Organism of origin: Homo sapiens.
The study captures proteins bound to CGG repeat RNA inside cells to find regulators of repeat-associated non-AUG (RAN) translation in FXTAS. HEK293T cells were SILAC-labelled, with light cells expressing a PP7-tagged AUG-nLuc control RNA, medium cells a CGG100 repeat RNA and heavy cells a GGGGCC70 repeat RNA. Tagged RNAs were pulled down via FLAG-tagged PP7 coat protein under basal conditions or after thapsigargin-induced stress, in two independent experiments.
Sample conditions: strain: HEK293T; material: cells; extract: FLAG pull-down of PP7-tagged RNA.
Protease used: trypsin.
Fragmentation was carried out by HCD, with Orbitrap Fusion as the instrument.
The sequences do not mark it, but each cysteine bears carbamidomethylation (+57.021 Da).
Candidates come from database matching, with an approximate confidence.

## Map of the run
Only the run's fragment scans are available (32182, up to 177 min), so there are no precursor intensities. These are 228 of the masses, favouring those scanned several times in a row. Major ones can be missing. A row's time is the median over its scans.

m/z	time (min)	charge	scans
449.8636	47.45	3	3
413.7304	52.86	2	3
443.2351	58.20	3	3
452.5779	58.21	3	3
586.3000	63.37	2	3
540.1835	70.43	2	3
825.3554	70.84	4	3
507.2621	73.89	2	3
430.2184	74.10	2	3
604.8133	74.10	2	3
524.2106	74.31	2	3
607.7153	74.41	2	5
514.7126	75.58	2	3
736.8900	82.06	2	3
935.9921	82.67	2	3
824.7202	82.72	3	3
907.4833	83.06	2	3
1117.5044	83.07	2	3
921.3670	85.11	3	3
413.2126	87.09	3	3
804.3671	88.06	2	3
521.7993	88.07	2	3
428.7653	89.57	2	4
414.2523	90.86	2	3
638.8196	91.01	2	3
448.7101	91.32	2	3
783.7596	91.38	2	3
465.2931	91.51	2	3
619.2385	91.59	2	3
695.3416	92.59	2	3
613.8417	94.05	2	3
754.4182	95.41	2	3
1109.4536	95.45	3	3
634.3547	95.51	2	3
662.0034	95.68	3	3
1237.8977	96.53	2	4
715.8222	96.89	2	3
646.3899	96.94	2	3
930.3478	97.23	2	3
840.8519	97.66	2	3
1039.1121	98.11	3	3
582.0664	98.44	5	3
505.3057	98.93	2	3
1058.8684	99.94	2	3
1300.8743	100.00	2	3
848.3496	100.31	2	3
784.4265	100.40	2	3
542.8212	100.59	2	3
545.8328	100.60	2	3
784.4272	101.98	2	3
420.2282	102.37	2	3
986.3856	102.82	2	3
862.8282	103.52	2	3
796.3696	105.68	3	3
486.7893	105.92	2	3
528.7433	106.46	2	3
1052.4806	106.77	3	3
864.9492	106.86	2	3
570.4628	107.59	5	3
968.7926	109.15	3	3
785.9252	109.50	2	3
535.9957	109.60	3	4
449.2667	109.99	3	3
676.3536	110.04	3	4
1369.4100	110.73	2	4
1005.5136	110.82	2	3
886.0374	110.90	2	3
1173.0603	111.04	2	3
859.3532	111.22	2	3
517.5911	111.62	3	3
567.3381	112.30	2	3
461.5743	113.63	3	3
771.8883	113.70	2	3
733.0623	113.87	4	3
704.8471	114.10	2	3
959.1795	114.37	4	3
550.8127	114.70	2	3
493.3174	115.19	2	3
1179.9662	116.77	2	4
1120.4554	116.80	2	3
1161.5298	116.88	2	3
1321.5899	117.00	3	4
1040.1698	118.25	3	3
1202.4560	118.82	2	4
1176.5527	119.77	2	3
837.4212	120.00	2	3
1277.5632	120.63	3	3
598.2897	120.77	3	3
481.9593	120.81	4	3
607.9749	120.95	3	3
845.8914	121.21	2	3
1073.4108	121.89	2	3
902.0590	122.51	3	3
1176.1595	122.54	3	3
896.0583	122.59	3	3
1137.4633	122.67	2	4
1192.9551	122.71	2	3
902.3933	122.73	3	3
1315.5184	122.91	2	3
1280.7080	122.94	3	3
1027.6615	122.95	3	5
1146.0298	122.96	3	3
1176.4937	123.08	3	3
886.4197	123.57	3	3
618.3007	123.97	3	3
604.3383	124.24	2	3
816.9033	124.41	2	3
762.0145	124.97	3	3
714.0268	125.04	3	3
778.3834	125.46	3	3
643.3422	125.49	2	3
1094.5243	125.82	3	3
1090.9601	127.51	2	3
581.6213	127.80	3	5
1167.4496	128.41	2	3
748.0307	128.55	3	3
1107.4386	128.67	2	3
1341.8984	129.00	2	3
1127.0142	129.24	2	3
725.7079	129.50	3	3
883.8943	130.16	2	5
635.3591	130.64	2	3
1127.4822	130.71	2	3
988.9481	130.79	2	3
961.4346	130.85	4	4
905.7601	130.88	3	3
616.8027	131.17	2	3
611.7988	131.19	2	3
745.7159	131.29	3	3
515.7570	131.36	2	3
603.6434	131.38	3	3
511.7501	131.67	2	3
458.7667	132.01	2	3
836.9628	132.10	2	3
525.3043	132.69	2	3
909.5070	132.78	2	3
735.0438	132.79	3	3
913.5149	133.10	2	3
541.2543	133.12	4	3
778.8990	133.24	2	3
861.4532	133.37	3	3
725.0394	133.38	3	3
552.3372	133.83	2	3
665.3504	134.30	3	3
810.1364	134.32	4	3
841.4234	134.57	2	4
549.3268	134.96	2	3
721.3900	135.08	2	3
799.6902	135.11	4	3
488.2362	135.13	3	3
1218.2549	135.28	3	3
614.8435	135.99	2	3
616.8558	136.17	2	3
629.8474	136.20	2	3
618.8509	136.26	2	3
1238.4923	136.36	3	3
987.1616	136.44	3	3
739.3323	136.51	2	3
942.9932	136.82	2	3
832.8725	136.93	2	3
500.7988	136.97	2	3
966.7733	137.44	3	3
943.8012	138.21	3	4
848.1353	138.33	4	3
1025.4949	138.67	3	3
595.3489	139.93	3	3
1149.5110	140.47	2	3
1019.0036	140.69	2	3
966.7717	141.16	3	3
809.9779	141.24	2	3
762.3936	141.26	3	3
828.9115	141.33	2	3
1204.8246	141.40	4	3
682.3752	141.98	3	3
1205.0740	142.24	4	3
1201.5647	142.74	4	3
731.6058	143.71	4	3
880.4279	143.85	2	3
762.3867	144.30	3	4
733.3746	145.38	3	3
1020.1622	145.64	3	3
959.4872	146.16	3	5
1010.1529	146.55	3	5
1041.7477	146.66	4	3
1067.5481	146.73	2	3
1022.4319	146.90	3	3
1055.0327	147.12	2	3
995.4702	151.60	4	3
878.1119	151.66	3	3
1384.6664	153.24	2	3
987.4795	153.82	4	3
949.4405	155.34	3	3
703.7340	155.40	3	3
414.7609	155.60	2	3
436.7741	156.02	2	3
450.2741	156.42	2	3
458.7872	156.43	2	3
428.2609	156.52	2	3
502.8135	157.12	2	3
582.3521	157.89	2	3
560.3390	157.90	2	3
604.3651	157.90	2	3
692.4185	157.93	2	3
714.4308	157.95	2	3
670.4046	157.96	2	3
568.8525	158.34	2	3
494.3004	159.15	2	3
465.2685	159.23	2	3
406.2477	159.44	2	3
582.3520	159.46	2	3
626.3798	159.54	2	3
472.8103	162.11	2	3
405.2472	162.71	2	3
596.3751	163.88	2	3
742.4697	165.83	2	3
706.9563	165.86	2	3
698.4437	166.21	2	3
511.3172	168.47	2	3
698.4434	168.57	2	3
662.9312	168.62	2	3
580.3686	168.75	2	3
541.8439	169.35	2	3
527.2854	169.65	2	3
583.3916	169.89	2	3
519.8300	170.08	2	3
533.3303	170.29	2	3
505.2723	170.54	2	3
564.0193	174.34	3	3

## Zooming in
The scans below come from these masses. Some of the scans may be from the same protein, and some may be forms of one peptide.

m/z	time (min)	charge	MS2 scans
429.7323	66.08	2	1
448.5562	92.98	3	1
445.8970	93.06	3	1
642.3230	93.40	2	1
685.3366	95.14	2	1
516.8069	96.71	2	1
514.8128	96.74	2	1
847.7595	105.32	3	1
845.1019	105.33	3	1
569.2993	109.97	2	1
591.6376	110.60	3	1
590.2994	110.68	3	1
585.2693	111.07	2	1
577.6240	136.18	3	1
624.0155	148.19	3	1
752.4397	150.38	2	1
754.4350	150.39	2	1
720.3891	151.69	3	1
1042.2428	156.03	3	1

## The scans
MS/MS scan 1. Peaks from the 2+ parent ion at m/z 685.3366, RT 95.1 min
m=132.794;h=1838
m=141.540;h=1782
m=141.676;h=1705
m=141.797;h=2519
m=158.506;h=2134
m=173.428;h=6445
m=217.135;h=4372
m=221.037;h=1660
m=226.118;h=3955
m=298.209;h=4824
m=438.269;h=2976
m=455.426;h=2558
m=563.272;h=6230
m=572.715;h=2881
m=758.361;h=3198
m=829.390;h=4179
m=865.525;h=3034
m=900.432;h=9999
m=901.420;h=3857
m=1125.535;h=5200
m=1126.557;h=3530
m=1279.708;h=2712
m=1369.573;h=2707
Rank 1: MLPQAATEDDIR(+10.01) 0.90
Source protein: RNA-binding protein 10 (RBM10, P98175)
What each peak is:
m=132.794;h=1838 (?)
m=141.540;h=1782 (?)
m=141.676;h=1705 (?)
m=141.797;h=2519 (?)
m=158.506;h=2134 (?)
m=173.428;h=6445 (?)
m=217.135;h=4372 (a2+)
m=221.037;h=1660 (?)
m=226.118;h=3955 (int. PQ)
m=298.209;h=4824 (y2+)
m=438.269;h=2976 (?)
m=455.426;h=2558 (?)
m=563.272;h=6230 (y10++)
m=572.715;h=2881 (?)
m=758.361;h=3198 (y6+)
m=829.390;h=4179 (y7+)
m=865.525;h=3034 (?)
m=900.432;h=9999 (y8+)
m=901.420;h=3857 (?)
m=1125.535;h=5200 (y10+)
m=1126.557;h=3530 (?)
m=1279.708;h=2712 (?)
m=1369.573;h=2707 (?)

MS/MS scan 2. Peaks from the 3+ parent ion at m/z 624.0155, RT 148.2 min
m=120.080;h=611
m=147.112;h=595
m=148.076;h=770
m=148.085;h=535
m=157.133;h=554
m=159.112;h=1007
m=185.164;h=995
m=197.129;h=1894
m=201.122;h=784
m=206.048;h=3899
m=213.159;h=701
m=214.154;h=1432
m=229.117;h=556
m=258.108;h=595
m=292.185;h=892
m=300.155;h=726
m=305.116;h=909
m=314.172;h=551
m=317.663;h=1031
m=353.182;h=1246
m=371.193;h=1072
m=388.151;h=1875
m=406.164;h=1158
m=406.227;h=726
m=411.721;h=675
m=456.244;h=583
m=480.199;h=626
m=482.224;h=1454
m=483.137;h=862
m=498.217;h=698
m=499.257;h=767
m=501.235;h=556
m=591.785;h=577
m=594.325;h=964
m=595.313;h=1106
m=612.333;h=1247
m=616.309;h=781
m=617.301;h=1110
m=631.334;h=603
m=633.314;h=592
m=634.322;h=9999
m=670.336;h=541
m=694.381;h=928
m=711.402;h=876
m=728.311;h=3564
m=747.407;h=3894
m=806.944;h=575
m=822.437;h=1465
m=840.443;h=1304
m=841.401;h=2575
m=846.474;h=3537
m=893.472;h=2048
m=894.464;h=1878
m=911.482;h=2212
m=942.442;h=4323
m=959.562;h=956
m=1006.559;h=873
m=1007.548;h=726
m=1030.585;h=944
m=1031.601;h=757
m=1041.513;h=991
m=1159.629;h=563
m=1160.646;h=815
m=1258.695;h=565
Rank 1: QIQELVEAIVLPMNHK(+8.01) 0.99
Source protein: 26S proteasome regulatory subunit 6A (PSMC3, P17980)
What each peak is:
m=120.080;h=611 (?)
m=147.112;h=595 (?)
m=148.076;h=770 (?)
m=148.085;h=535 (?)
m=157.133;h=554 (?)
m=159.112;h=1007 (?)
m=185.164;h=995 (int. LV-CO)
m=197.129;h=1894 (?)
m=201.122;h=784 (int. VE-CO)
m=206.048;h=3899 (?)
m=213.159;h=701 (int. LV)
m=214.154;h=1432 (a2+)
m=229.117;h=556 (int. VE)
m=258.108;h=595 (int. QE)
m=292.185;h=892 (y2+)
m=300.155;h=726 (int. VEA)
m=305.116;h=909 (?)
m=314.172;h=551 (int. EAI)
m=317.663;h=1031 (y5++)
m=353.182;h=1246 (b3-NH3+)
m=371.193;h=1072 (int. IQE)
m=388.151;h=1875 (?)
m=406.164;h=1158 (?)
m=406.227;h=726 (y3+)
m=411.721;h=675 (?)
m=456.244;h=583 (?)
m=480.199;h=626 (int. PMNH)
m=482.224;h=1454 (b4-NH3+)
m=483.137;h=862 (?)
m=498.217;h=698 (?)
m=499.257;h=767 (b4+)
m=501.235;h=556 (?)
m=591.785;h=577 (?)
m=594.325;h=964 (b5-H2O+)
m=595.313;h=1106 (b5-NH3+)
m=612.333;h=1247 (b5+)
m=616.309;h=781 (?)
m=617.301;h=1110 (y5-NH3+)
m=631.334;h=603 (?)
m=633.314;h=592 (?)
m=634.322;h=9999 (y5+)
m=670.336;h=541 (?)
m=694.381;h=928 (b6-NH3+)
m=711.402;h=876 (b6+)
m=728.311;h=3564 (?)
m=747.407;h=3894 (y6+)
m=806.944;h=575 (?)
m=822.437;h=1465 (b7-H2O+)
m=840.443;h=1304 (b7+)
m=841.401;h=2575 (?)
m=846.474;h=3537 (y7+)
m=893.472;h=2048 (b8-H2O+)
m=894.464;h=1878 (b8-NH3+)
m=911.482;h=2212 (b8+)
m=942.442;h=4323 (?)
m=959.562;h=956 (y8+)
m=1006.559;h=873 (b9-H2O+)
m=1007.548;h=726 (b9-NH3+)
m=1030.585;h=944 (y9+)
m=1031.601;h=757 (?)
m=1041.513;h=991 (?)
m=1159.629;h=563 (y10+)
m=1160.646;h=815 (?)
m=1258.695;h=565 (y11+)

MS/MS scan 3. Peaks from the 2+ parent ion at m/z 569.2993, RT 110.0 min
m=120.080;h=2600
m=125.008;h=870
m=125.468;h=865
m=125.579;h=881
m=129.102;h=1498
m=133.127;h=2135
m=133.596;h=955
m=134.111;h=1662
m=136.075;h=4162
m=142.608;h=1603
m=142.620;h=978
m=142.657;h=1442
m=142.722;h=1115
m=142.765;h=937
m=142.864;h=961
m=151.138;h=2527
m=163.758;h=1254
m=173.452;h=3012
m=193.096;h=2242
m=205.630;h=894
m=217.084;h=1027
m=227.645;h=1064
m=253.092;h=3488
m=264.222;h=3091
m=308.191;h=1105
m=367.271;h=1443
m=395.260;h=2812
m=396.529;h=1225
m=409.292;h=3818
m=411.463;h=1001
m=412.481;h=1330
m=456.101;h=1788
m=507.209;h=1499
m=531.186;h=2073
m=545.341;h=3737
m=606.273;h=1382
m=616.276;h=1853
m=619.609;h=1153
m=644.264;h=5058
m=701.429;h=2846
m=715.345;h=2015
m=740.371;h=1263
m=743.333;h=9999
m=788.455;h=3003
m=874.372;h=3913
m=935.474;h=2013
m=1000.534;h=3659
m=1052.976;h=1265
Rank 1: HDDYLVMLK(+4.03) 0.99
Source protein: RNA transcription, translation and transport factor protein (RTRAF, Q9Y224)
What each peak is:
m=120.080;h=2600 (?)
m=125.008;h=870 (?)
m=125.468;h=865 (?)
m=125.579;h=881 (?)
m=129.102;h=1498 (?)
m=133.127;h=2135 (y1-H2O+)
m=133.596;h=955 (?)
m=134.111;h=1662 (y1-NH3+)
m=136.075;h=4162 (imm(Y))
m=142.608;h=1603 (?)
m=142.620;h=978 (?)
m=142.657;h=1442 (?)
m=142.722;h=1115 (?)
m=142.765;h=937 (?)
m=142.864;h=961 (?)
m=151.138;h=2527 (y1+)
m=163.758;h=1254 (?)
m=173.452;h=3012 (?)
m=193.096;h=2242 (?)
m=205.630;h=894 (?)
m=217.084;h=1027 (?)
m=227.645;h=1064 (?)
m=253.092;h=3488 (b2+)
m=264.222;h=3091 (y2+)
m=308.191;h=1105 (?)
m=367.271;h=1443 (?)
m=395.260;h=2812 (y3+)
m=396.529;h=1225 (?)
m=409.292;h=3818 (?)
m=411.463;h=1001 (?)
m=412.481;h=1330 (?)
m=456.101;h=1788 (?)
m=507.209;h=1499 (int. DDYL)
m=531.186;h=2073 (b4+)
m=545.341;h=3737 (?)
m=606.273;h=1382 (?)
m=616.276;h=1853 (?)
m=619.609;h=1153 (?)
m=644.264;h=5058 (b5+)
m=701.429;h=2846 (?)
m=715.345;h=2015 (?)
m=740.371;h=1263 (?)
m=743.333;h=9999 (b6+)
m=788.455;h=3003 (?)
m=874.372;h=3913 (b7+)
m=935.474;h=2013 (?)
m=1000.534;h=3659 (y8+)
m=1052.976;h=1265 (?)

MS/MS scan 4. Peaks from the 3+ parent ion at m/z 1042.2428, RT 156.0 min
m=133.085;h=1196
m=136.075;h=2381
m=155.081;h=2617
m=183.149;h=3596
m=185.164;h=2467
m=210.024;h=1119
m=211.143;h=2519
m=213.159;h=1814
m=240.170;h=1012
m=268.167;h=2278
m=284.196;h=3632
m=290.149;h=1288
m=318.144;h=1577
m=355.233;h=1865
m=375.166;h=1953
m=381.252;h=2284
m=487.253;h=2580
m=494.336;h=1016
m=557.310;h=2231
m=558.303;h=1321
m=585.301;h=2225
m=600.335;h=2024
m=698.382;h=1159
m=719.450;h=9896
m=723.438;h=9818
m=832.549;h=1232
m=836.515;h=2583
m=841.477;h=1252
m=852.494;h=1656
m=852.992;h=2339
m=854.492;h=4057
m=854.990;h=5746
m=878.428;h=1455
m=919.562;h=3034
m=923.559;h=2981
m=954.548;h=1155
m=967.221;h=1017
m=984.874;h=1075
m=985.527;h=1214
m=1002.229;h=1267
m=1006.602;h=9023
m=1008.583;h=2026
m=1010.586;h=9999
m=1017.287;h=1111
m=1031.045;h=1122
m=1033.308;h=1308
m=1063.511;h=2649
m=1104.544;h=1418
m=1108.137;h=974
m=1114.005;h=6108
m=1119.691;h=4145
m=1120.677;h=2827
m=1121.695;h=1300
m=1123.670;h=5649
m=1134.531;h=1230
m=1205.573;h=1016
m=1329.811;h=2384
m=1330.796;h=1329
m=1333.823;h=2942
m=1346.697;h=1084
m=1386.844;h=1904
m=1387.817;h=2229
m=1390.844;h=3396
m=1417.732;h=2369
Rank 1: LVAAPLFELYDNAPGYGPIISSLPQLLSR(+10.01) 0.90
Source protein: Cleavage and polyadenylation specificity factor subunit 5 (NUDT21, O43809)
What each peak is:
m=133.085;h=1196 (?)
m=136.075;h=2381 (imm(Y))
m=155.081;h=2617 (?)
m=183.149;h=3596 (?)
m=185.164;h=2467 (a2+)
m=210.024;h=1119 (?)
m=211.143;h=2519 (?)
m=213.159;h=1814 (b2+)
m=240.170;h=1012 (?)
m=268.167;h=2278 (int. GPI)
m=284.196;h=3632 (b3+)
m=290.149;h=1288 (?)
m=318.144;h=1577 (int. PGY)
m=355.233;h=1865 (b4+)
m=375.166;h=1953 (int. PGYG)
m=381.252;h=2284 (int. GPII)
m=487.253;h=2580 (int. PLFE)
m=494.336;h=1016 (?)
m=557.310;h=2231 (?)
m=558.303;h=1321 (?)
m=585.301;h=2225 (int. PGYGPI)
m=600.335;h=2024 (int. PLFEL)
m=698.382;h=1159 (?)
m=719.450;h=9896 (?)
m=723.438;h=9818 (y6+)
m=832.549;h=1232 (?)
m=836.515;h=2583 (y7+)
m=841.477;h=1252 (b8+)
m=852.494;h=1656 (?)
m=852.992;h=2339 (?)
m=854.492;h=4057 (y16++)
m=854.990;h=5746 (y16++ isotope)
m=878.428;h=1455 (?)
m=919.562;h=3034 (?)
m=923.559;h=2981 (y8+)
m=954.548;h=1155 (?)
m=967.221;h=1017 (?)
m=984.874;h=1075 (?)
m=985.527;h=1214 (?)
m=1002.229;h=1267 (?)
m=1006.602;h=9023 (?)
m=1008.583;h=2026 (?)
m=1010.586;h=9999 (y9+)
m=1017.287;h=1111 (?)
m=1031.045;h=1122 (?)
m=1033.308;h=1308 (?)
m=1063.511;h=2649 (?)
m=1104.544;h=1418 (?)
m=1108.137;h=974 (?)
m=1114.005;h=6108 (?)
m=1119.691;h=4145 (?)
m=1120.677;h=2827 (?)
m=1121.695;h=1300 (?)
m=1123.670;h=5649 (y10+)
m=1134.531;h=1230 (?)
m=1205.573;h=1016 (?)
m=1329.811;h=2384 (?)
m=1330.796;h=1329 (?)
m=1333.823;h=2942 (y12+)
m=1346.697;h=1084 (b12+)
m=1386.844;h=1904 (?)
m=1387.817;h=2229 (?)
m=1390.844;h=3396 (y13+)
m=1417.732;h=2369 (b13+)

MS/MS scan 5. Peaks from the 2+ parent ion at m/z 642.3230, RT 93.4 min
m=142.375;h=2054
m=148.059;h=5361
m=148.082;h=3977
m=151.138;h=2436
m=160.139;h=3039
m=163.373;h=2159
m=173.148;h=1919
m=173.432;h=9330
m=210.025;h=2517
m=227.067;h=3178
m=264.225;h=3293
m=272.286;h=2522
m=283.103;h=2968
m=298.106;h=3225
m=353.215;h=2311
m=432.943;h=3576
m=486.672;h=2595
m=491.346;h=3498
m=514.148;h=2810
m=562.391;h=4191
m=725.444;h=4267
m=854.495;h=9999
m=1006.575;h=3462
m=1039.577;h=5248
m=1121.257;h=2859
Rank 1: EDGQEYAQVIK(+4.03) 0.99
Source protein: Eukaryotic translation initiation factor 1A, X-chromosomal (EIF1AX, P47813) (or a close relative)
What each peak is:
m=142.375;h=2054 (?)
m=148.059;h=5361 (?)
m=148.082;h=3977 (?)
m=151.138;h=2436 (y1+)
m=160.139;h=3039 (?)
m=163.373;h=2159 (?)
m=173.148;h=1919 (?)
m=173.432;h=9330 (?)
m=210.025;h=2517 (?)
m=227.067;h=3178 (b2-H2O+)
m=264.225;h=3293 (y2+)
m=272.286;h=2522 (?)
m=283.103;h=2968 (?)
m=298.106;h=3225 (?)
m=353.215;h=2311 (?)
m=432.943;h=3576 (?)
m=486.672;h=2595 (?)
m=491.346;h=3498 (y4+)
m=514.148;h=2810 (?)
m=562.391;h=4191 (y5+)
m=725.444;h=4267 (y6+)
m=854.495;h=9999 (y7+)
m=1006.575;h=3462 (?)
m=1039.577;h=5248 (y9+)
m=1121.257;h=2859 (?)

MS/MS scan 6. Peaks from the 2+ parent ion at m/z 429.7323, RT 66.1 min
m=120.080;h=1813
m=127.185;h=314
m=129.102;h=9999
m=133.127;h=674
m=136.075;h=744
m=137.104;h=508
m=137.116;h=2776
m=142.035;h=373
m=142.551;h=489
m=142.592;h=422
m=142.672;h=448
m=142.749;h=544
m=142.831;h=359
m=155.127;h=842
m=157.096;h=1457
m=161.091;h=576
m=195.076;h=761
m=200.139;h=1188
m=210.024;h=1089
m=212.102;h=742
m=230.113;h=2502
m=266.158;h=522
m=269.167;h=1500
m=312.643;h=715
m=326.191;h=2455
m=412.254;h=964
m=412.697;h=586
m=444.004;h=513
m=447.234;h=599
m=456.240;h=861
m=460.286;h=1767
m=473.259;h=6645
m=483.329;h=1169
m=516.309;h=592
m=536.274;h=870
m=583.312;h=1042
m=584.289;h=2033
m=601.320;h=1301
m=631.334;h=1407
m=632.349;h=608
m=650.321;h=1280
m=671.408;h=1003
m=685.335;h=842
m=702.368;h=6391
Rank 1: GVTQFGNK(+8.01) 0.99
Source protein: Cleavage and polyadenylation specificity factor subunit 5 (NUDT21, O43809)
What each peak is:
m=120.080;h=1813 (imm(F))
m=127.185;h=314 (?)
m=129.102;h=9999 (a2+)
m=133.127;h=674 (?)
m=136.075;h=744 (?)
m=137.104;h=508 (?)
m=137.116;h=2776 (y1-H2O+)
m=142.035;h=373 (?)
m=142.551;h=489 (?)
m=142.592;h=422 (?)
m=142.672;h=448 (?)
m=142.749;h=544 (?)
m=142.831;h=359 (?)
m=155.127;h=842 (y1+)
m=157.096;h=1457 (b2+)
m=161.091;h=576 (?)
m=195.076;h=761 (?)
m=200.139;h=1188 (?)
m=210.024;h=1089 (?)
m=212.102;h=742 (int. TQ-H2O)
m=230.113;h=2502 (int. TQ)
m=266.158;h=522 (?)
m=269.167;h=1500 (y2+)
m=312.643;h=715 (?)
m=326.191;h=2455 (y3+)
m=412.254;h=964 (?)
m=412.697;h=586 (?)
m=444.004;h=513 (?)
m=447.234;h=599 (?)
m=456.240;h=861 (y4-NH3+)
m=460.286;h=1767 (?)
m=473.259;h=6645 (y4+)
m=483.329;h=1169 (?)
m=516.309;h=592 (?)
m=536.274;h=870 (?)
m=583.312;h=1042 (?)
m=584.289;h=2033 (y5-NH3+)
m=601.320;h=1301 (y5+)
m=631.334;h=1407 (?)
m=632.349;h=608 (?)
m=650.321;h=1280 (?)
m=671.408;h=1003 (?)
m=685.335;h=842 (y6-NH3+)
m=702.368;h=6391 (y6+)

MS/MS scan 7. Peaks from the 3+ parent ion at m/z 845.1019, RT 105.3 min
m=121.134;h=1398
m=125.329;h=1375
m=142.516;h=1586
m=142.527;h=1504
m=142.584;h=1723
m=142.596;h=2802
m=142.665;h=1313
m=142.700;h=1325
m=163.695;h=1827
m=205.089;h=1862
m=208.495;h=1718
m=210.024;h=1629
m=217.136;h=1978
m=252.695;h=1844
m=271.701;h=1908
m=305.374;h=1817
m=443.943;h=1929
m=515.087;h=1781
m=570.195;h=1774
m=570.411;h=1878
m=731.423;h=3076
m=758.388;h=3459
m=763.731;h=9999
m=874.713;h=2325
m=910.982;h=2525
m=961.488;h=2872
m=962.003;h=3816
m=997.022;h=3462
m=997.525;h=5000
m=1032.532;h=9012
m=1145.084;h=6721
Rank 1: MLPQAATEDDIR(+6.02)GQLQSHGVQAR(+6.02) 0.90
Source protein: RNA-binding protein 10 (RBM10, P98175)
What each peak is:
m=121.134;h=1398 (?)
m=125.329;h=1375 (?)
m=142.516;h=1586 (?)
m=142.527;h=1504 (?)
m=142.584;h=1723 (?)
m=142.596;h=2802 (?)
m=142.665;h=1313 (?)
m=142.700;h=1325 (?)
m=163.695;h=1827 (?)
m=205.089;h=1862 (?)
m=208.495;h=1718 (?)
m=210.024;h=1629 (?)
m=217.136;h=1978 (a2+)
m=252.695;h=1844 (?)
m=271.701;h=1908 (?)
m=305.374;h=1817 (?)
m=443.943;h=1929 (?)
m=515.087;h=1781 (?)
m=570.195;h=1774 (?)
m=570.411;h=1878 (?)
m=731.423;h=3076 (y13++)
m=758.388;h=3459 (?)
m=763.731;h=9999 (y21+++)
m=874.713;h=2325 (?)
m=910.982;h=2525 (y16++)
m=961.488;h=2872 (y17++)
m=962.003;h=3816 (?)
m=997.022;h=3462 (y18++)
m=997.525;h=5000 (y18++ isotope)
m=1032.532;h=9012 (y19++)
m=1145.084;h=6721 (y21++)

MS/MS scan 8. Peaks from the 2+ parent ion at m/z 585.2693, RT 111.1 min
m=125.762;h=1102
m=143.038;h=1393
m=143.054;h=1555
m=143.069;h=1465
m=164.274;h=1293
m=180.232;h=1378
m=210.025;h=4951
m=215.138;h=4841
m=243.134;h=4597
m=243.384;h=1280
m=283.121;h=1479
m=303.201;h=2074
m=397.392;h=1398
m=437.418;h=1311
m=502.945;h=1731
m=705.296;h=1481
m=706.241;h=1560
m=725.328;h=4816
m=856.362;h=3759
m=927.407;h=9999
Rank 1: LEAMCFDGVK 0.90
Source protein: Eukaryotic translation initiation factor 1A, X-chromosomal (EIF1AX, P47813)
What each peak is:
m=125.762;h=1102 (?)
m=143.038;h=1393 (?)
m=143.054;h=1555 (?)
m=143.069;h=1465 (?)
m=164.274;h=1293 (?)
m=180.232;h=1378 (?)
m=210.025;h=4951 (?)
m=215.138;h=4841 (a2+)
m=243.134;h=4597 (b2+)
m=243.384;h=1280 (?)
m=283.121;h=1479 (?)
m=303.201;h=2074 (y3+)
m=397.392;h=1398 (?)
m=437.418;h=1311 (?)
m=502.945;h=1731 (?)
m=705.296;h=1481 (?)
m=706.241;h=1560 (?)
m=725.328;h=4816 (y6+)
m=856.362;h=3759 (y7+)
m=927.407;h=9999 (y8+)

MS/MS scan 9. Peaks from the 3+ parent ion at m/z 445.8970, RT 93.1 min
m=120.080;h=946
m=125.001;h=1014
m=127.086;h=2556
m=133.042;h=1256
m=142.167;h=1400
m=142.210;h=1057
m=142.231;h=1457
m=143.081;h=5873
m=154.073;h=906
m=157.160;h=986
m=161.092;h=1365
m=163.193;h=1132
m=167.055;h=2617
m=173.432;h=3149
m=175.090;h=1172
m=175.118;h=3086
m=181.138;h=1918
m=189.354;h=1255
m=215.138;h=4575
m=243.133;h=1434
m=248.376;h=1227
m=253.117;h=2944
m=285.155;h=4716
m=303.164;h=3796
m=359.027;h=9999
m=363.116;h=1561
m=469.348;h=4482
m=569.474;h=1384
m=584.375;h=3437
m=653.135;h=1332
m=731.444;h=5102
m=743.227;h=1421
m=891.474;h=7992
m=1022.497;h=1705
Relative to scan 8, this peptide measures about 166.15 Da heavier. Recurring here: scan 8's b2+. Shifted by that mass: that scan's y3+ to 469.348 (y4+ here), y6+ to 891.474 (y7+ here).
Rank 1: LEAMCFDGVK(+4.03)R(+6.02) 0.99
Source protein: Eukaryotic translation initiation factor 1A, X-chromosomal (EIF1AX, P47813)
What each peak is:
m=120.080;h=946 (imm(F))
m=125.001;h=1014 (?)
m=127.086;h=2556 (?)
m=133.042;h=1256 (imm(C(cam)))
m=142.167;h=1400 (?)
m=142.210;h=1057 (?)
m=142.231;h=1457 (?)
m=143.081;h=5873 (?)
m=154.073;h=906 (?)
m=157.160;h=986 (?)
m=161.092;h=1365 (?)
m=163.193;h=1132 (?)
m=167.055;h=2617 (?)
m=173.432;h=3149 (?)
m=175.090;h=1172 (?)
m=175.118;h=3086 (?)
m=181.138;h=1918 (y1+)
m=189.354;h=1255 (?)
m=215.138;h=4575 (a2+)
m=243.133;h=1434 (b2+)
m=248.376;h=1227 (?)
m=253.117;h=2944 (?)
m=285.155;h=4716 (?)
m=303.164;h=3796 (?)
m=359.027;h=9999 (?)
m=363.116;h=1561 (int. AMC)
m=469.348;h=4482 (y4+)
m=569.474;h=1384 (?)
m=584.375;h=3437 (y5+)
m=653.135;h=1332 (?)
m=731.444;h=5102 (y6+)
m=743.227;h=1421 (?)
m=891.474;h=7992 (y7+)
m=1022.497;h=1705 (?)

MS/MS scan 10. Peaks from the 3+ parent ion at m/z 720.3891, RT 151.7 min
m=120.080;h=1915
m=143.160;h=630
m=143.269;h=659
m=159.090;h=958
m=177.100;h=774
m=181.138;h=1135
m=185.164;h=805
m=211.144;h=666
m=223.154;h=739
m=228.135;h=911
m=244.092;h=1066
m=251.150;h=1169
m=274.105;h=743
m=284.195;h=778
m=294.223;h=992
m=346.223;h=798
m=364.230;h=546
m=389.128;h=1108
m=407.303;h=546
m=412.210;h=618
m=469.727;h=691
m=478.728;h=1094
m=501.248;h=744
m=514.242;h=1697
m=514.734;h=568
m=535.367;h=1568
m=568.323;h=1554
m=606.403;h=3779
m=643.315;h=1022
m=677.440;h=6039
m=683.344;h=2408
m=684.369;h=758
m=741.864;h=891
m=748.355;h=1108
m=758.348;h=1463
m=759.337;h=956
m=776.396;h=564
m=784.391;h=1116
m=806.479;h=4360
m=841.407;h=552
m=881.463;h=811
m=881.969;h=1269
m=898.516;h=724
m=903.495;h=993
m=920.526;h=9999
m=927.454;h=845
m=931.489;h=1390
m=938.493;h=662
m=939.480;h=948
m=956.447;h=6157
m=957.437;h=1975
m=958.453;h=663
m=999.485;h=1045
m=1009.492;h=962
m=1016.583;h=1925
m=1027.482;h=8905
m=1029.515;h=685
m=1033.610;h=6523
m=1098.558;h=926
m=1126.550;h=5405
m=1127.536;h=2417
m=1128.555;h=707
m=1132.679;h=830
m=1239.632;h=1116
Rank 1: HILGFDTGDAVLNEAAQILR(+6.02) 0.99
Source protein: RNA transcription, translation and transport factor protein (RTRAF, Q9Y224)
What each peak is:
m=120.080;h=1915 (imm(F))
m=143.160;h=630 (?)
m=143.269;h=659 (?)
m=159.090;h=958 (?)
m=177.100;h=774 (?)
m=181.138;h=1135 (y1+)
m=185.164;h=805 (?)
m=211.144;h=666 (?)
m=223.154;h=739 (a2+)
m=228.135;h=911 (int. LN)
m=244.092;h=1066 (int. NE)
m=251.150;h=1169 (b2+)
m=274.105;h=743 (int. DTG)
m=284.195;h=778 (int. ILG)
m=294.223;h=992 (y2+)
m=346.223;h=798 (b3-H2O+)
m=364.230;h=546 (b3+)
m=389.128;h=1108 (int. DTGD)
m=407.303;h=546 (y3+)
m=412.210;h=618 (b8-H2O++)
m=469.727;h=691 (b9-H2O++)
m=478.728;h=1094 (b9++)
m=501.248;h=744 (?)
m=514.242;h=1697 (b10++)
m=514.734;h=568 (?)
m=535.367;h=1568 (y4+)
m=568.323;h=1554 (b5+)
m=606.403;h=3779 (y5+)
m=643.315;h=1022 (?)
m=677.440;h=6039 (y6+)
m=683.344;h=2408 (b6+)
m=684.369;h=758 (?)
m=741.864;h=891 (b14++)
m=748.355;h=1108 (?)
m=758.348;h=1463 (?)
m=759.337;h=956 (?)
m=776.396;h=564 (?)
m=784.391;h=1116 (b7+)
m=806.479;h=4360 (y7+)
m=841.407;h=552 (b8+)
m=881.463;h=811 (?)
m=881.969;h=1269 (?)
m=898.516;h=724 (?)
m=903.495;h=993 (y8-NH3+)
m=920.526;h=9999 (y8+)
m=927.454;h=845 (?)
m=931.489;h=1390 (?)
m=938.493;h=662 (?)
m=939.480;h=948 (?)
m=956.447;h=6157 (b9+)
m=957.437;h=1975 (?)
m=958.453;h=663 (?)
m=999.485;h=1045 (a10+)
m=1009.492;h=962 (?)
m=1016.583;h=1925 (y9-NH3+)
m=1027.482;h=8905 (b10+)
m=1029.515;h=685 (?)
m=1033.610;h=6523 (y9+)
m=1098.558;h=926 (a11+)
m=1126.550;h=5405 (b11+)
m=1127.536;h=2417 (?)
m=1128.555;h=707 (?)
m=1132.679;h=830 (y10+)
m=1239.632;h=1116 (b12+)

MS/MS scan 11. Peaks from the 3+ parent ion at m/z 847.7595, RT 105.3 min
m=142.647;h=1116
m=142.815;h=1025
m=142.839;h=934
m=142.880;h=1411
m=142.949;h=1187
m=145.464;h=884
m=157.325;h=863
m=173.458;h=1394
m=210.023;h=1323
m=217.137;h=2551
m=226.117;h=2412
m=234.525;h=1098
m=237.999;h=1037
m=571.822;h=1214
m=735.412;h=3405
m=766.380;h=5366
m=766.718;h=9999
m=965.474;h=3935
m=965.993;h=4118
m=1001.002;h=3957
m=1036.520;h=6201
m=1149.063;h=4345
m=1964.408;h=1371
Against scan 7, the neutral mass is about 7.97 Da heavier. Shifted by that mass, divided by the ion's charge: scan 7's y13++ to 735.412, y17++ to 965.474, y18++ to 1001.002, y19++ to 1036.520.
Rank 1: MLPQAATEDDIR(+10.01)GQLQSHGVQAR(+10.01) 0.60 / something else 0.40
Source protein: RNA-binding protein 10 (RBM10, P98175), if the peptide is right
What each peak is:
m=142.647;h=1116 (?)
m=142.815;h=1025 (?)
m=142.839;h=934 (?)
m=142.880;h=1411 (?)
m=142.949;h=1187 (?)
m=145.464;h=884 (?)
m=157.325;h=863 (?)
m=173.458;h=1394 (?)
m=210.023;h=1323 (?)
m=217.137;h=2551 (a2+)
m=226.117;h=2412 (?)
m=234.525;h=1098 (?)
m=237.999;h=1037 (?)
m=571.822;h=1214 (?)
m=735.412;h=3405 (y13++)
m=766.380;h=5366 (?)
m=766.718;h=9999 (?)
m=965.474;h=3935 (y17++)
m=965.993;h=4118 (?)
m=1001.002;h=3957 (y18++)
m=1036.520;h=6201 (y19++)
m=1149.063;h=4345 (?)
m=1964.408;h=1371 (?)

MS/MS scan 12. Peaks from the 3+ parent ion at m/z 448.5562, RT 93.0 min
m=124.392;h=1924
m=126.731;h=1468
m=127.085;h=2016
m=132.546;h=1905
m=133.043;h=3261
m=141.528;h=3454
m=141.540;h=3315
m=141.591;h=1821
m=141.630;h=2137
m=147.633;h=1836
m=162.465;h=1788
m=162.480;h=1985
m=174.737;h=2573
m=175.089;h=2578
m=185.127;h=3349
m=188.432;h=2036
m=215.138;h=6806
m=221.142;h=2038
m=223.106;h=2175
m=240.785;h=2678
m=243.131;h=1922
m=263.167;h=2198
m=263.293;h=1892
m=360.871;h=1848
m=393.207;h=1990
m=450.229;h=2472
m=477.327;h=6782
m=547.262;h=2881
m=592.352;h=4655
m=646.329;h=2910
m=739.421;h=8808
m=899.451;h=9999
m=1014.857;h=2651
Relative to scan 8, the neutral mass is about 174.12 Da heavier. The peaks in common include scan 8's b2+. Shifted by that mass: scan 8's y3+ to 477.327 (y4+ here), y6+ to 899.451 (y7+ here).
Rank 1: LEAMCFDGVK(+8.01)R(+10.01) 0.99
Source protein: Eukaryotic translation initiation factor 1A, X-chromosomal (EIF1AX, P47813)
What each peak is:
m=124.392;h=1924 (?)
m=126.731;h=1468 (?)
m=127.085;h=2016 (?)
m=132.546;h=1905 (?)
m=133.043;h=3261 (imm(C(cam)))
m=141.528;h=3454 (?)
m=141.540;h=3315 (?)
m=141.591;h=1821 (?)
m=141.630;h=2137 (?)
m=147.633;h=1836 (?)
m=162.465;h=1788 (?)
m=162.480;h=1985 (?)
m=174.737;h=2573 (?)
m=175.089;h=2578 (?)
m=185.127;h=3349 (y1+)
m=188.432;h=2036 (?)
m=215.138;h=6806 (a2+)
m=221.142;h=2038 (?)
m=223.106;h=2175 (?)
m=240.785;h=2678 (?)
m=243.131;h=1922 (b2+)
m=263.167;h=2198 (?)
m=263.293;h=1892 (?)
m=360.871;h=1848 (?)
m=393.207;h=1990 (?)
m=450.229;h=2472 (y7++)
m=477.327;h=6782 (y4+)
m=547.262;h=2881 (?)
m=592.352;h=4655 (y5+)
m=646.329;h=2910 (?)
m=739.421;h=8808 (y6+)
m=899.451;h=9999 (y7+)
m=1014.857;h=2651 (?)

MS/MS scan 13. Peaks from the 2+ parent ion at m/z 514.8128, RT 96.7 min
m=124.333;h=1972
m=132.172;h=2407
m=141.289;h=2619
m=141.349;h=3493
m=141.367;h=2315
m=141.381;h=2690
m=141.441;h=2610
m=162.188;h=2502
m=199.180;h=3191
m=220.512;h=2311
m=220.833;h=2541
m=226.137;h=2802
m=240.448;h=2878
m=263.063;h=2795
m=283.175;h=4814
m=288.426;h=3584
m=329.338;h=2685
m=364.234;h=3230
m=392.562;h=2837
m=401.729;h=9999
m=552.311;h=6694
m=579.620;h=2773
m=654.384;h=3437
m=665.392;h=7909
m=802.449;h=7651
Rank 1: LLHIEELR(+6.02) 0.70 / something else 0.30
Source protein: RNA transcription, translation and transport factor protein (RTRAF, Q9Y224), if the peptide is right
What each peak is:
m=124.333;h=1972 (?)
m=132.172;h=2407 (?)
m=141.289;h=2619 (?)
m=141.349;h=3493 (?)
m=141.367;h=2315 (?)
m=141.381;h=2690 (?)
m=141.441;h=2610 (?)
m=162.188;h=2502 (?)
m=199.180;h=3191 (a2+)
m=220.512;h=2311 (?)
m=220.833;h=2541 (?)
m=226.137;h=2802 (?)
m=240.448;h=2878 (?)
m=263.063;h=2795 (?)
m=283.175;h=4814 (?)
m=288.426;h=3584 (?)
m=329.338;h=2685 (?)
m=364.234;h=3230 (b3+)
m=392.562;h=2837 (?)
m=401.729;h=9999 (y6++)
m=552.311;h=6694 (y4+)
m=579.620;h=2773 (?)
m=654.384;h=3437 (?)
m=665.392;h=7909 (y5+)
m=802.449;h=7651 (y6+)

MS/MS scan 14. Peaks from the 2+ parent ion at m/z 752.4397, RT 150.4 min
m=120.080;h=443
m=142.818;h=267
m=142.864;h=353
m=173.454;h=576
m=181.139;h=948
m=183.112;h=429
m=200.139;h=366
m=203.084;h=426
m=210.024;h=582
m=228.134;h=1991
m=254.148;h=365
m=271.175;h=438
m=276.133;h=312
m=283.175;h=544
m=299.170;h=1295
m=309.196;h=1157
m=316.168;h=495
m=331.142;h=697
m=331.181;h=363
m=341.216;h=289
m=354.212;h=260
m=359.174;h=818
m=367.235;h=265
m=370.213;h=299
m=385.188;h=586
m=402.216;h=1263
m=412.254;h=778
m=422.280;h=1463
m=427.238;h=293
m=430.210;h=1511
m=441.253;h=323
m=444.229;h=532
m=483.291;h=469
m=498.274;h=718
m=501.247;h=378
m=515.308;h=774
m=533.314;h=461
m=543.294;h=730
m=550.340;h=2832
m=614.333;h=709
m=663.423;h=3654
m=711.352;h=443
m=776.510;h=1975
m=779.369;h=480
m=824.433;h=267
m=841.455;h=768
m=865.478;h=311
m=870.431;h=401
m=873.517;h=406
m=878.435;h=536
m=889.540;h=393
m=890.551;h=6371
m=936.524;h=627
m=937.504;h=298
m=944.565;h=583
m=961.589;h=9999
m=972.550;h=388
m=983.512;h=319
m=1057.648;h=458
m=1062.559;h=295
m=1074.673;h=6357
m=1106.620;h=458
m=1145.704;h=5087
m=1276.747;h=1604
Rank 1: AGVMALANLLQIQR(+6.02) 0.99
Source protein: RNA transcription, translation and transport factor protein (RTRAF, Q9Y224)
What each peak is:
m=120.080;h=443 (?)
m=142.818;h=267 (?)
m=142.864;h=353 (?)
m=173.454;h=576 (?)
m=181.139;h=948 (y1+)
m=183.112;h=429 (?)
m=200.139;h=366 (a3+)
m=203.084;h=426 (int. MA)
m=210.024;h=582 (?)
m=228.134;h=1991 (b3+)
m=254.148;h=365 (?)
m=271.175;h=438 (?)
m=276.133;h=312 (?)
m=283.175;h=544 (?)
m=299.170;h=1295 (int. LAN)
m=309.196;h=1157 (y2+)
m=316.168;h=495 (int. MAL)
m=331.142;h=697 (?)
m=331.181;h=363 (a4+)
m=341.216;h=289 (int. NLL)
m=354.212;h=260 (?)
m=359.174;h=818 (b4+)
m=367.235;h=265 (?)
m=370.213;h=299 (?)
m=385.188;h=586 (?)
m=402.216;h=1263 (a5+)
m=412.254;h=778 (int. LANL)
m=422.280;h=1463 (y3+)
m=427.238;h=293 (?)
m=430.210;h=1511 (b5+)
m=441.253;h=323 (?)
m=444.229;h=532 (?)
m=483.291;h=469 (int. LQIQ)
m=498.274;h=718 (?)
m=501.247;h=378 (?)
m=515.308;h=774 (?)
m=533.314;h=461 (y4-NH3+)
m=543.294;h=730 (b6+)
m=550.340;h=2832 (y4+)
m=614.333;h=709 (b7+)
m=663.423;h=3654 (y5+)
m=711.352;h=443 (b8-NH3+)
m=776.510;h=1975 (y6+)
m=779.369;h=480 (?)
m=824.433;h=267 (b9-NH3+)
m=841.455;h=768 (b9+)
m=865.478;h=311 (?)
m=870.431;h=401 (?)
m=873.517;h=406 (y7-NH3+)
m=878.435;h=536 (?)
m=889.540;h=393 (?)
m=890.551;h=6371 (y7+)
m=936.524;h=627 (b10-H2O+)
m=937.504;h=298 (b10-NH3+)
m=944.565;h=583 (y8-NH3+)
m=961.589;h=9999 (y8+)
m=972.550;h=388 (?)
m=983.512;h=319 (?)
m=1057.648;h=458 (y9-NH3+)
m=1062.559;h=295 (?)
m=1074.673;h=6357 (y9+)
m=1106.620;h=458 (?)
m=1145.704;h=5087 (y10+)
m=1276.747;h=1604 (y11+)

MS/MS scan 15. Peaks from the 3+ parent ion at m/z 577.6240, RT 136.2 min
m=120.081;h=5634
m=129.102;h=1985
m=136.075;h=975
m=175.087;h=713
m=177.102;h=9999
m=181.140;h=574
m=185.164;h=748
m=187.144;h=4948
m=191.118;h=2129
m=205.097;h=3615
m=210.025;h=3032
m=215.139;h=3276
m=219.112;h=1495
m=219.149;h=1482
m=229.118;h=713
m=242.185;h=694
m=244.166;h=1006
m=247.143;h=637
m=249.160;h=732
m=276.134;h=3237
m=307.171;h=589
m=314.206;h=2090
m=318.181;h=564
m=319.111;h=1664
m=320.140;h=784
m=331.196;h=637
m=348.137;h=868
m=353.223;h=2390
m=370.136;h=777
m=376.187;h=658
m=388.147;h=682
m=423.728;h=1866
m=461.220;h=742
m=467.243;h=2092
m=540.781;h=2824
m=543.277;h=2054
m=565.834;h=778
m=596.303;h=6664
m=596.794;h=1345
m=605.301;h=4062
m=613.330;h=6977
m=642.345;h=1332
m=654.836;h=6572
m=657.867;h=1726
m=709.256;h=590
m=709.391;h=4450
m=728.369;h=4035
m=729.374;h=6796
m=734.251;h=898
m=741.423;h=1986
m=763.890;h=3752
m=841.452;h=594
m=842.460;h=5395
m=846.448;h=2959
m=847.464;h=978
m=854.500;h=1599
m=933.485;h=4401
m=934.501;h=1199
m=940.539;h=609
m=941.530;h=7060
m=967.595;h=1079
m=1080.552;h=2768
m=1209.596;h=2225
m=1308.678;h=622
Rank 1: GFAFVEFSHLQDATR(+6.02) 0.99
Source protein: RNA-binding protein 10 (RBM10, P98175)
What each peak is:
m=120.081;h=5634 (imm(F))
m=129.102;h=1985 (?)
m=136.075;h=975 (?)
m=175.087;h=713 (?)
m=177.102;h=9999 (a2+)
m=181.140;h=574 (y1+)
m=185.164;h=748 (?)
m=187.144;h=4948 (?)
m=191.118;h=2129 (int. FA-CO)
m=205.097;h=3615 (b2+)
m=210.025;h=3032 (?)
m=215.139;h=3276 (?)
m=219.112;h=1495 (int. FA)
m=219.149;h=1482 (int. FV-CO)
m=229.118;h=713 (int. VE)
m=242.185;h=694 (?)
m=244.166;h=1006 (?)
m=247.143;h=637 (int. FV)
m=249.160;h=732 (?)
m=276.134;h=3237 (b3+)
m=307.171;h=589 (?)
m=314.206;h=2090 (?)
m=318.181;h=564 (int. AFV)
m=319.111;h=1664 (?)
m=320.140;h=784 (?)
m=331.196;h=637 (?)
m=348.137;h=868 (?)
m=353.223;h=2390 (y3+)
m=370.136;h=777 (?)
m=376.187;h=658 (int. FVE)
m=388.147;h=682 (?)
m=423.728;h=1866 (y7++)
m=461.220;h=742 (?)
m=467.243;h=2092 (y8++)
m=540.781;h=2824 (y9++)
m=543.277;h=2054 (?)
m=565.834;h=778 (?)
m=596.303;h=6664 (y5+)
m=596.794;h=1345 (y10-NH3++)
m=605.301;h=4062 (y10++)
m=613.330;h=6977 (?)
m=642.345;h=1332 (?)
m=654.836;h=6572 (y11++)
m=657.867;h=1726 (?)
m=709.256;h=590 (?)
m=709.391;h=4450 (y6+)
m=728.369;h=4035 (y12++)
m=729.374;h=6796 (?)
m=734.251;h=898 (?)
m=741.423;h=1986 (?)
m=763.890;h=3752 (y13++)
m=841.452;h=594 (?)
m=842.460;h=5395 (?)
m=846.448;h=2959 (y7+)
m=847.464;h=978 (?)
m=854.500;h=1599 (?)
m=933.485;h=4401 (y8+)
m=934.501;h=1199 (?)
m=940.539;h=609 (?)
m=941.530;h=7060 (?)
m=967.595;h=1079 (?)
m=1080.552;h=2768 (y9+)
m=1209.596;h=2225 (y10+)
m=1308.678;h=622 (y11+)

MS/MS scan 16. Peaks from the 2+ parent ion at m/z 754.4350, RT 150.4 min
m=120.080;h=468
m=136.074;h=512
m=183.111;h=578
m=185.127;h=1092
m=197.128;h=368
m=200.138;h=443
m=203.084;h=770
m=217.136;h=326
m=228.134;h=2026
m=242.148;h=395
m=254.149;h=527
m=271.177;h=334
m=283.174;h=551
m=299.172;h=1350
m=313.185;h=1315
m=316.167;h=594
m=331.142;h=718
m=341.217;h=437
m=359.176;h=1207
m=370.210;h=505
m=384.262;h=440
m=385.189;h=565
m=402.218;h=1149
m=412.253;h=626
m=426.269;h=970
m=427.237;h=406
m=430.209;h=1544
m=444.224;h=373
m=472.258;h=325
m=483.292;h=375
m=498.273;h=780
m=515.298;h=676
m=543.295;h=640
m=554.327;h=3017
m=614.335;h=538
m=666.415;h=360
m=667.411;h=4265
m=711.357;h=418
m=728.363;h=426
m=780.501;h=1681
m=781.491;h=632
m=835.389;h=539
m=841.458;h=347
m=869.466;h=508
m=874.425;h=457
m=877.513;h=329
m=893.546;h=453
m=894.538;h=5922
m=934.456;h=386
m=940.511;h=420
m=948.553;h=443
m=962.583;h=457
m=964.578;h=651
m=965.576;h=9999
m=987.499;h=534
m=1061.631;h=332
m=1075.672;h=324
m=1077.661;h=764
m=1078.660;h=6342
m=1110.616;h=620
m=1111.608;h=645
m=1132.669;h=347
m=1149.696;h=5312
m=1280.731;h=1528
Relative to scan 14, this peptide measures about 3.99 Da heavier. Recurring here: scan 14's b3+, b4+, b5+, b6+, b7+ and b9+. Shifted by that mass: that scan's y1+ to 185.127, y2+ to 313.185, y3+ to 426.269, y4+ to 554.327, y5+ to 667.411.
Rank 1: AGVMALANLLQIQR(+10.01) 0.99
Source protein: RNA transcription, translation and transport factor protein (RTRAF, Q9Y224)
What each peak is:
m=120.080;h=468 (?)
m=136.074;h=512 (?)
m=183.111;h=578 (?)
m=185.127;h=1092 (y1+)
m=197.128;h=368 (?)
m=200.138;h=443 (a3+)
m=203.084;h=770 (int. MA)
m=217.136;h=326 (?)
m=228.134;h=2026 (b3+)
m=242.148;h=395 (int. LQ)
m=254.149;h=527 (?)
m=271.177;h=334 (?)
m=283.174;h=551 (?)
m=299.172;h=1350 (int. LAN)
m=313.185;h=1315 (y2+)
m=316.167;h=594 (int. MAL)
m=331.142;h=718 (?)
m=341.217;h=437 (int. NLL)
m=359.176;h=1207 (b4+)
m=370.210;h=505 (int. QIQ)
m=384.262;h=440 (?)
m=385.189;h=565 (?)
m=402.218;h=1149 (a5+)
m=412.253;h=626 (int. LANL)
m=426.269;h=970 (y3+)
m=427.237;h=406 (?)
m=430.209;h=1544 (b5+)
m=444.224;h=373 (?)
m=472.258;h=325 (?)
m=483.292;h=375 (y8++)
m=498.273;h=780 (?)
m=515.298;h=676 (a6+)
m=543.295;h=640 (b6+)
m=554.327;h=3017 (y4+)
m=614.335;h=538 (b7+)
m=666.415;h=360 (?)
m=667.411;h=4265 (y5+)
m=711.357;h=418 (?)
m=728.363;h=426 (?)
m=780.501;h=1681 (y6+)
m=781.491;h=632 (?)
m=835.389;h=539 (?)
m=841.458;h=347 (b9+)
m=869.466;h=508 (?)
m=874.425;h=457 (?)
m=877.513;h=329 (y7-NH3+)
m=893.546;h=453 (?)
m=894.538;h=5922 (y7+)
m=934.456;h=386 (?)
m=940.511;h=420 (?)
m=948.553;h=443 (y8-NH3+)
m=962.583;h=457 (?)
m=964.578;h=651 (?)
m=965.576;h=9999 (y8+)
m=987.499;h=534 (?)
m=1061.631;h=332 (y9-NH3+)
m=1075.672;h=324 (?)
m=1077.661;h=764 (?)
m=1078.660;h=6342 (y9+)
m=1110.616;h=620 (?)
m=1111.608;h=645 (?)
m=1132.669;h=347 (y10-NH3+)
m=1149.696;h=5312 (y10+)
m=1280.731;h=1528 (y11+)

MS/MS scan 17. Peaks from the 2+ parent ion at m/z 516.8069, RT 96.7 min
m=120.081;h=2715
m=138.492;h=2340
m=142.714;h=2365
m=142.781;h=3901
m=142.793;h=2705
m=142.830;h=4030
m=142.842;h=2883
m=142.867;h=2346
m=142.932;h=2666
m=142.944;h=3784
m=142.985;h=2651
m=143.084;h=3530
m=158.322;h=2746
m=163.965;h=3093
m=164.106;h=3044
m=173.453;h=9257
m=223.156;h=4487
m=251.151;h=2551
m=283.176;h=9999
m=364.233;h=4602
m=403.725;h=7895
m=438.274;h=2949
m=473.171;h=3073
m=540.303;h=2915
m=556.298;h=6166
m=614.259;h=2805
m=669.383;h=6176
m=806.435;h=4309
Rank 1: LLHIEELR(+10.01) 0.65 / something else 0.35
Source protein: RNA transcription, translation and transport factor protein (RTRAF, Q9Y224), if the peptide is right
What each peak is:
m=120.081;h=2715 (?)
m=138.492;h=2340 (?)
m=142.714;h=2365 (?)
m=142.781;h=3901 (?)
m=142.793;h=2705 (?)
m=142.830;h=4030 (?)
m=142.842;h=2883 (?)
m=142.867;h=2346 (?)
m=142.932;h=2666 (?)
m=142.944;h=3784 (?)
m=142.985;h=2651 (?)
m=143.084;h=3530 (?)
m=158.322;h=2746 (?)
m=163.965;h=3093 (?)
m=164.106;h=3044 (?)
m=173.453;h=9257 (?)
m=223.156;h=4487 (?)
m=251.151;h=2551 (?)
m=283.176;h=9999 (?)
m=364.233;h=4602 (b3+)
m=403.725;h=7895 (y6++)
m=438.274;h=2949 (?)
m=473.171;h=3073 (?)
m=540.303;h=2915 (?)
m=556.298;h=6166 (y4+)
m=614.259;h=2805 (?)
m=669.383;h=6176 (y5+)
m=806.435;h=4309 (y6+)

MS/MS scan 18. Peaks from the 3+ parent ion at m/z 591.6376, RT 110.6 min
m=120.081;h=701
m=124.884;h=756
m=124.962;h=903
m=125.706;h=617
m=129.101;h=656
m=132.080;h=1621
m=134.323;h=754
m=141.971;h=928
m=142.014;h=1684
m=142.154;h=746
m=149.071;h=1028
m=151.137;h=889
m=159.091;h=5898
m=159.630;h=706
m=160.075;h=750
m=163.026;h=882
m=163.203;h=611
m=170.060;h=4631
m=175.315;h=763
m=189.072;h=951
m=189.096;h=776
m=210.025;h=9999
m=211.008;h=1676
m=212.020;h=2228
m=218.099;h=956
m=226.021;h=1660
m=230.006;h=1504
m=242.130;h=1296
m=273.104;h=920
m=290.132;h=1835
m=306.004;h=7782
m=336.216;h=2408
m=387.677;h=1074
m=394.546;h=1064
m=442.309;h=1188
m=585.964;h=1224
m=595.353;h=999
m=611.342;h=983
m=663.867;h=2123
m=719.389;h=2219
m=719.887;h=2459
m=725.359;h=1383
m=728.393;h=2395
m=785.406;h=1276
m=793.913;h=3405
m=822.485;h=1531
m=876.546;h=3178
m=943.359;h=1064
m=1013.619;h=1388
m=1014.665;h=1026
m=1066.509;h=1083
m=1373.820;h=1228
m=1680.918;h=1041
Rank 1: WMEANQHSLNILGQK(+4.03) 0.99
Source protein: RNA-binding protein 10 (RBM10, P98175)
What each peak is:
m=120.081;h=701 (?)
m=124.884;h=756 (?)
m=124.962;h=903 (?)
m=125.706;h=617 (?)
m=129.101;h=656 (?)
m=132.080;h=1621 (?)
m=134.323;h=754 (?)
m=141.971;h=928 (?)
m=142.014;h=1684 (?)
m=142.154;h=746 (?)
m=149.071;h=1028 (?)
m=151.137;h=889 (y1+)
m=159.091;h=5898 (imm(W))
m=159.630;h=706 (?)
m=160.075;h=750 (?)
m=163.026;h=882 (?)
m=163.203;h=611 (?)
m=170.060;h=4631 (?)
m=175.315;h=763 (?)
m=189.072;h=951 (?)
m=189.096;h=776 (?)
m=210.025;h=9999 (?)
m=211.008;h=1676 (?)
m=212.020;h=2228 (?)
m=218.099;h=956 (?)
m=226.021;h=1660 (?)
m=230.006;h=1504 (?)
m=242.130;h=1296 (?)
m=273.104;h=920 (?)
m=290.132;h=1835 (a2+)
m=306.004;h=7782 (?)
m=336.216;h=2408 (y3+)
m=387.677;h=1074 (?)
m=394.546;h=1064 (?)
m=442.309;h=1188 (?)
m=585.964;h=1224 (prec-NH3+++)
m=595.353;h=999 (?)
m=611.342;h=983 (?)
m=663.867;h=2123 (y12++)
m=719.389;h=2219 (y13-H2O++)
m=719.887;h=2459 (y13-NH3++)
m=725.359;h=1383 (?)
m=728.393;h=2395 (y13++)
m=785.406;h=1276 (y14-NH3++)
m=793.913;h=3405 (y14++)
m=822.485;h=1531 (?)
m=876.546;h=3178 (y8+)
m=943.359;h=1064 (?)
m=1013.619;h=1388 (?)
m=1014.665;h=1026 (?)
m=1066.509;h=1083 (?)
m=1373.820;h=1228 (?)
m=1680.918;h=1041 (?)

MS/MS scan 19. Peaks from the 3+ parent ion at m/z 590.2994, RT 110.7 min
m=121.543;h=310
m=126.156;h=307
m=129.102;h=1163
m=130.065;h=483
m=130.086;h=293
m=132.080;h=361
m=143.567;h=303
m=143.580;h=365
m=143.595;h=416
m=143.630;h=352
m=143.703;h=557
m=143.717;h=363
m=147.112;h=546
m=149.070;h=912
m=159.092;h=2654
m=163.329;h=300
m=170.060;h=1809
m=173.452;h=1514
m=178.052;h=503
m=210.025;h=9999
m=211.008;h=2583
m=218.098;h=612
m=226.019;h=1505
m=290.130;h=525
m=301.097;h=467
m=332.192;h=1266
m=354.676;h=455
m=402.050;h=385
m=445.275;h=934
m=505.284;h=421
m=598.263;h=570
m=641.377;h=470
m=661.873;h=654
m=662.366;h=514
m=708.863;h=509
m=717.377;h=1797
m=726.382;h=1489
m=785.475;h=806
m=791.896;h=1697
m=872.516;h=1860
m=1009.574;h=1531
Compared with scan 18, this peptide measures about 4.01 Da lighter. Shifted by that mass, divided by the ion's charge: that scan's y8+ to 872.516, y13++ to 726.382, y14++ to 791.896.
Rank 1: WMEANQHSLNILGQK 0.99
Source protein: RNA-binding protein 10 (RBM10, P98175)
What each peak is:
m=121.543;h=310 (?)
m=126.156;h=307 (?)
m=129.102;h=1163 (y1-H2O+)
m=130.065;h=483 (?)
m=130.086;h=293 (y1-NH3+)
m=132.080;h=361 (?)
m=143.567;h=303 (?)
m=143.580;h=365 (?)
m=143.595;h=416 (?)
m=143.630;h=352 (?)
m=143.703;h=557 (?)
m=143.717;h=363 (?)
m=147.112;h=546 (y1+)
m=149.070;h=912 (?)
m=159.092;h=2654 (imm(W))
m=163.329;h=300 (?)
m=170.060;h=1809 (?)
m=173.452;h=1514 (?)
m=178.052;h=503 (?)
m=210.025;h=9999 (?)
m=211.008;h=2583 (?)
m=218.098;h=612 (?)
m=226.019;h=1505 (?)
m=290.130;h=525 (a2+)
m=301.097;h=467 (?)
m=332.192;h=1266 (y3+)
m=354.676;h=455 (?)
m=402.050;h=385 (?)
m=445.275;h=934 (y4+)
m=505.284;h=421 (?)
m=598.263;h=570 (?)
m=641.377;h=470 (?)
m=661.873;h=654 (?)
m=662.366;h=514 (?)
m=708.863;h=509 (?)
m=717.377;h=1797 (y13-H2O++)
m=726.382;h=1489 (y13++)
m=785.475;h=806 (?)
m=791.896;h=1697 (y14++)
m=872.516;h=1860 (y8+)
m=1009.574;h=1531 (y9+)

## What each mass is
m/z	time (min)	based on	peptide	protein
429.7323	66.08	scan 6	GVTQFGNK(+8.01)	NUDT21
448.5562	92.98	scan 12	LEAMCFDGVK(+8.01)R(+10.01)	EIF1AX
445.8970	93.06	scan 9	LEAMCFDGVK(+4.03)R(+6.02)	EIF1AX
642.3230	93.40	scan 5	EDGQEYAQVIK(+4.03)	EIF1AX (or a close relative)
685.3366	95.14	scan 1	MLPQAATEDDIR(+10.01)	RBM10
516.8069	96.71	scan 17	LLHIEELR(+10.01) (uncertain)	RTRAF, if the peptide is right
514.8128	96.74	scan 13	LLHIEELR(+6.02) (uncertain)	RTRAF, if the peptide is right
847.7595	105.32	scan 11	MLPQAATEDDIR(+10.01)GQLQSHGVQAR(+10.01) (uncertain)	RBM10, if the peptide is right
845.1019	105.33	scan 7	MLPQAATEDDIR(+6.02)GQLQSHGVQAR(+6.02)	RBM10
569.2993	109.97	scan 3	HDDYLVMLK(+4.03)	RTRAF
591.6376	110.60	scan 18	WMEANQHSLNILGQK(+4.03)	RBM10
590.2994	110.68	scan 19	WMEANQHSLNILGQK	RBM10
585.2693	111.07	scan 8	LEAMCFDGVK	EIF1AX
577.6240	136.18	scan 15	GFAFVEFSHLQDATR(+6.02)	RBM10
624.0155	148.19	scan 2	QIQELVEAIVLPMNHK(+8.01)	PSMC3
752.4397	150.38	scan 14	AGVMALANLLQIQR(+6.02)	RTRAF
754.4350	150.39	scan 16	AGVMALANLLQIQR(+10.01)	RTRAF
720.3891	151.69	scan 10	HILGFDTGDAVLNEAAQILR(+6.02)	RTRAF
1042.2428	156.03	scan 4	LVAAPLFELYDNAPGYGPIISSLPQLLSR(+10.01)	NUDT21

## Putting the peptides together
- Scans 1, 7, 15, 18 and 19: 4 peptides of RNA-binding protein 10 (RBM10, P98175). These scans cover residues 135-157 and 172-201 of its 930 residues. Scan 11 may belong here too.
- Scans 3, 10, 14 and 16: 3 peptides of RNA transcription, translation and transport factor protein (RTRAF, Q9Y224). These scans cover residues 132-154 and 186-205 of its 244 residues. Scans 13 and 17 may belong here too.
- Scans 4 and 6: 2 peptides of Cleavage and polyadenylation specificity factor subunit 5 (NUDT21, O43809). These scans cover residues 16-23 and 193-221 of its 227 residues.
- Scans 5, 8, 9 and 12: 3 peptides of Eukaryotic translation initiation factor 1A, X-chromosomal (EIF1AX, P47813). These scans cover residues 30-40 and 47-57 of its 144 residues. 1 of the peptides could also come from a close relative.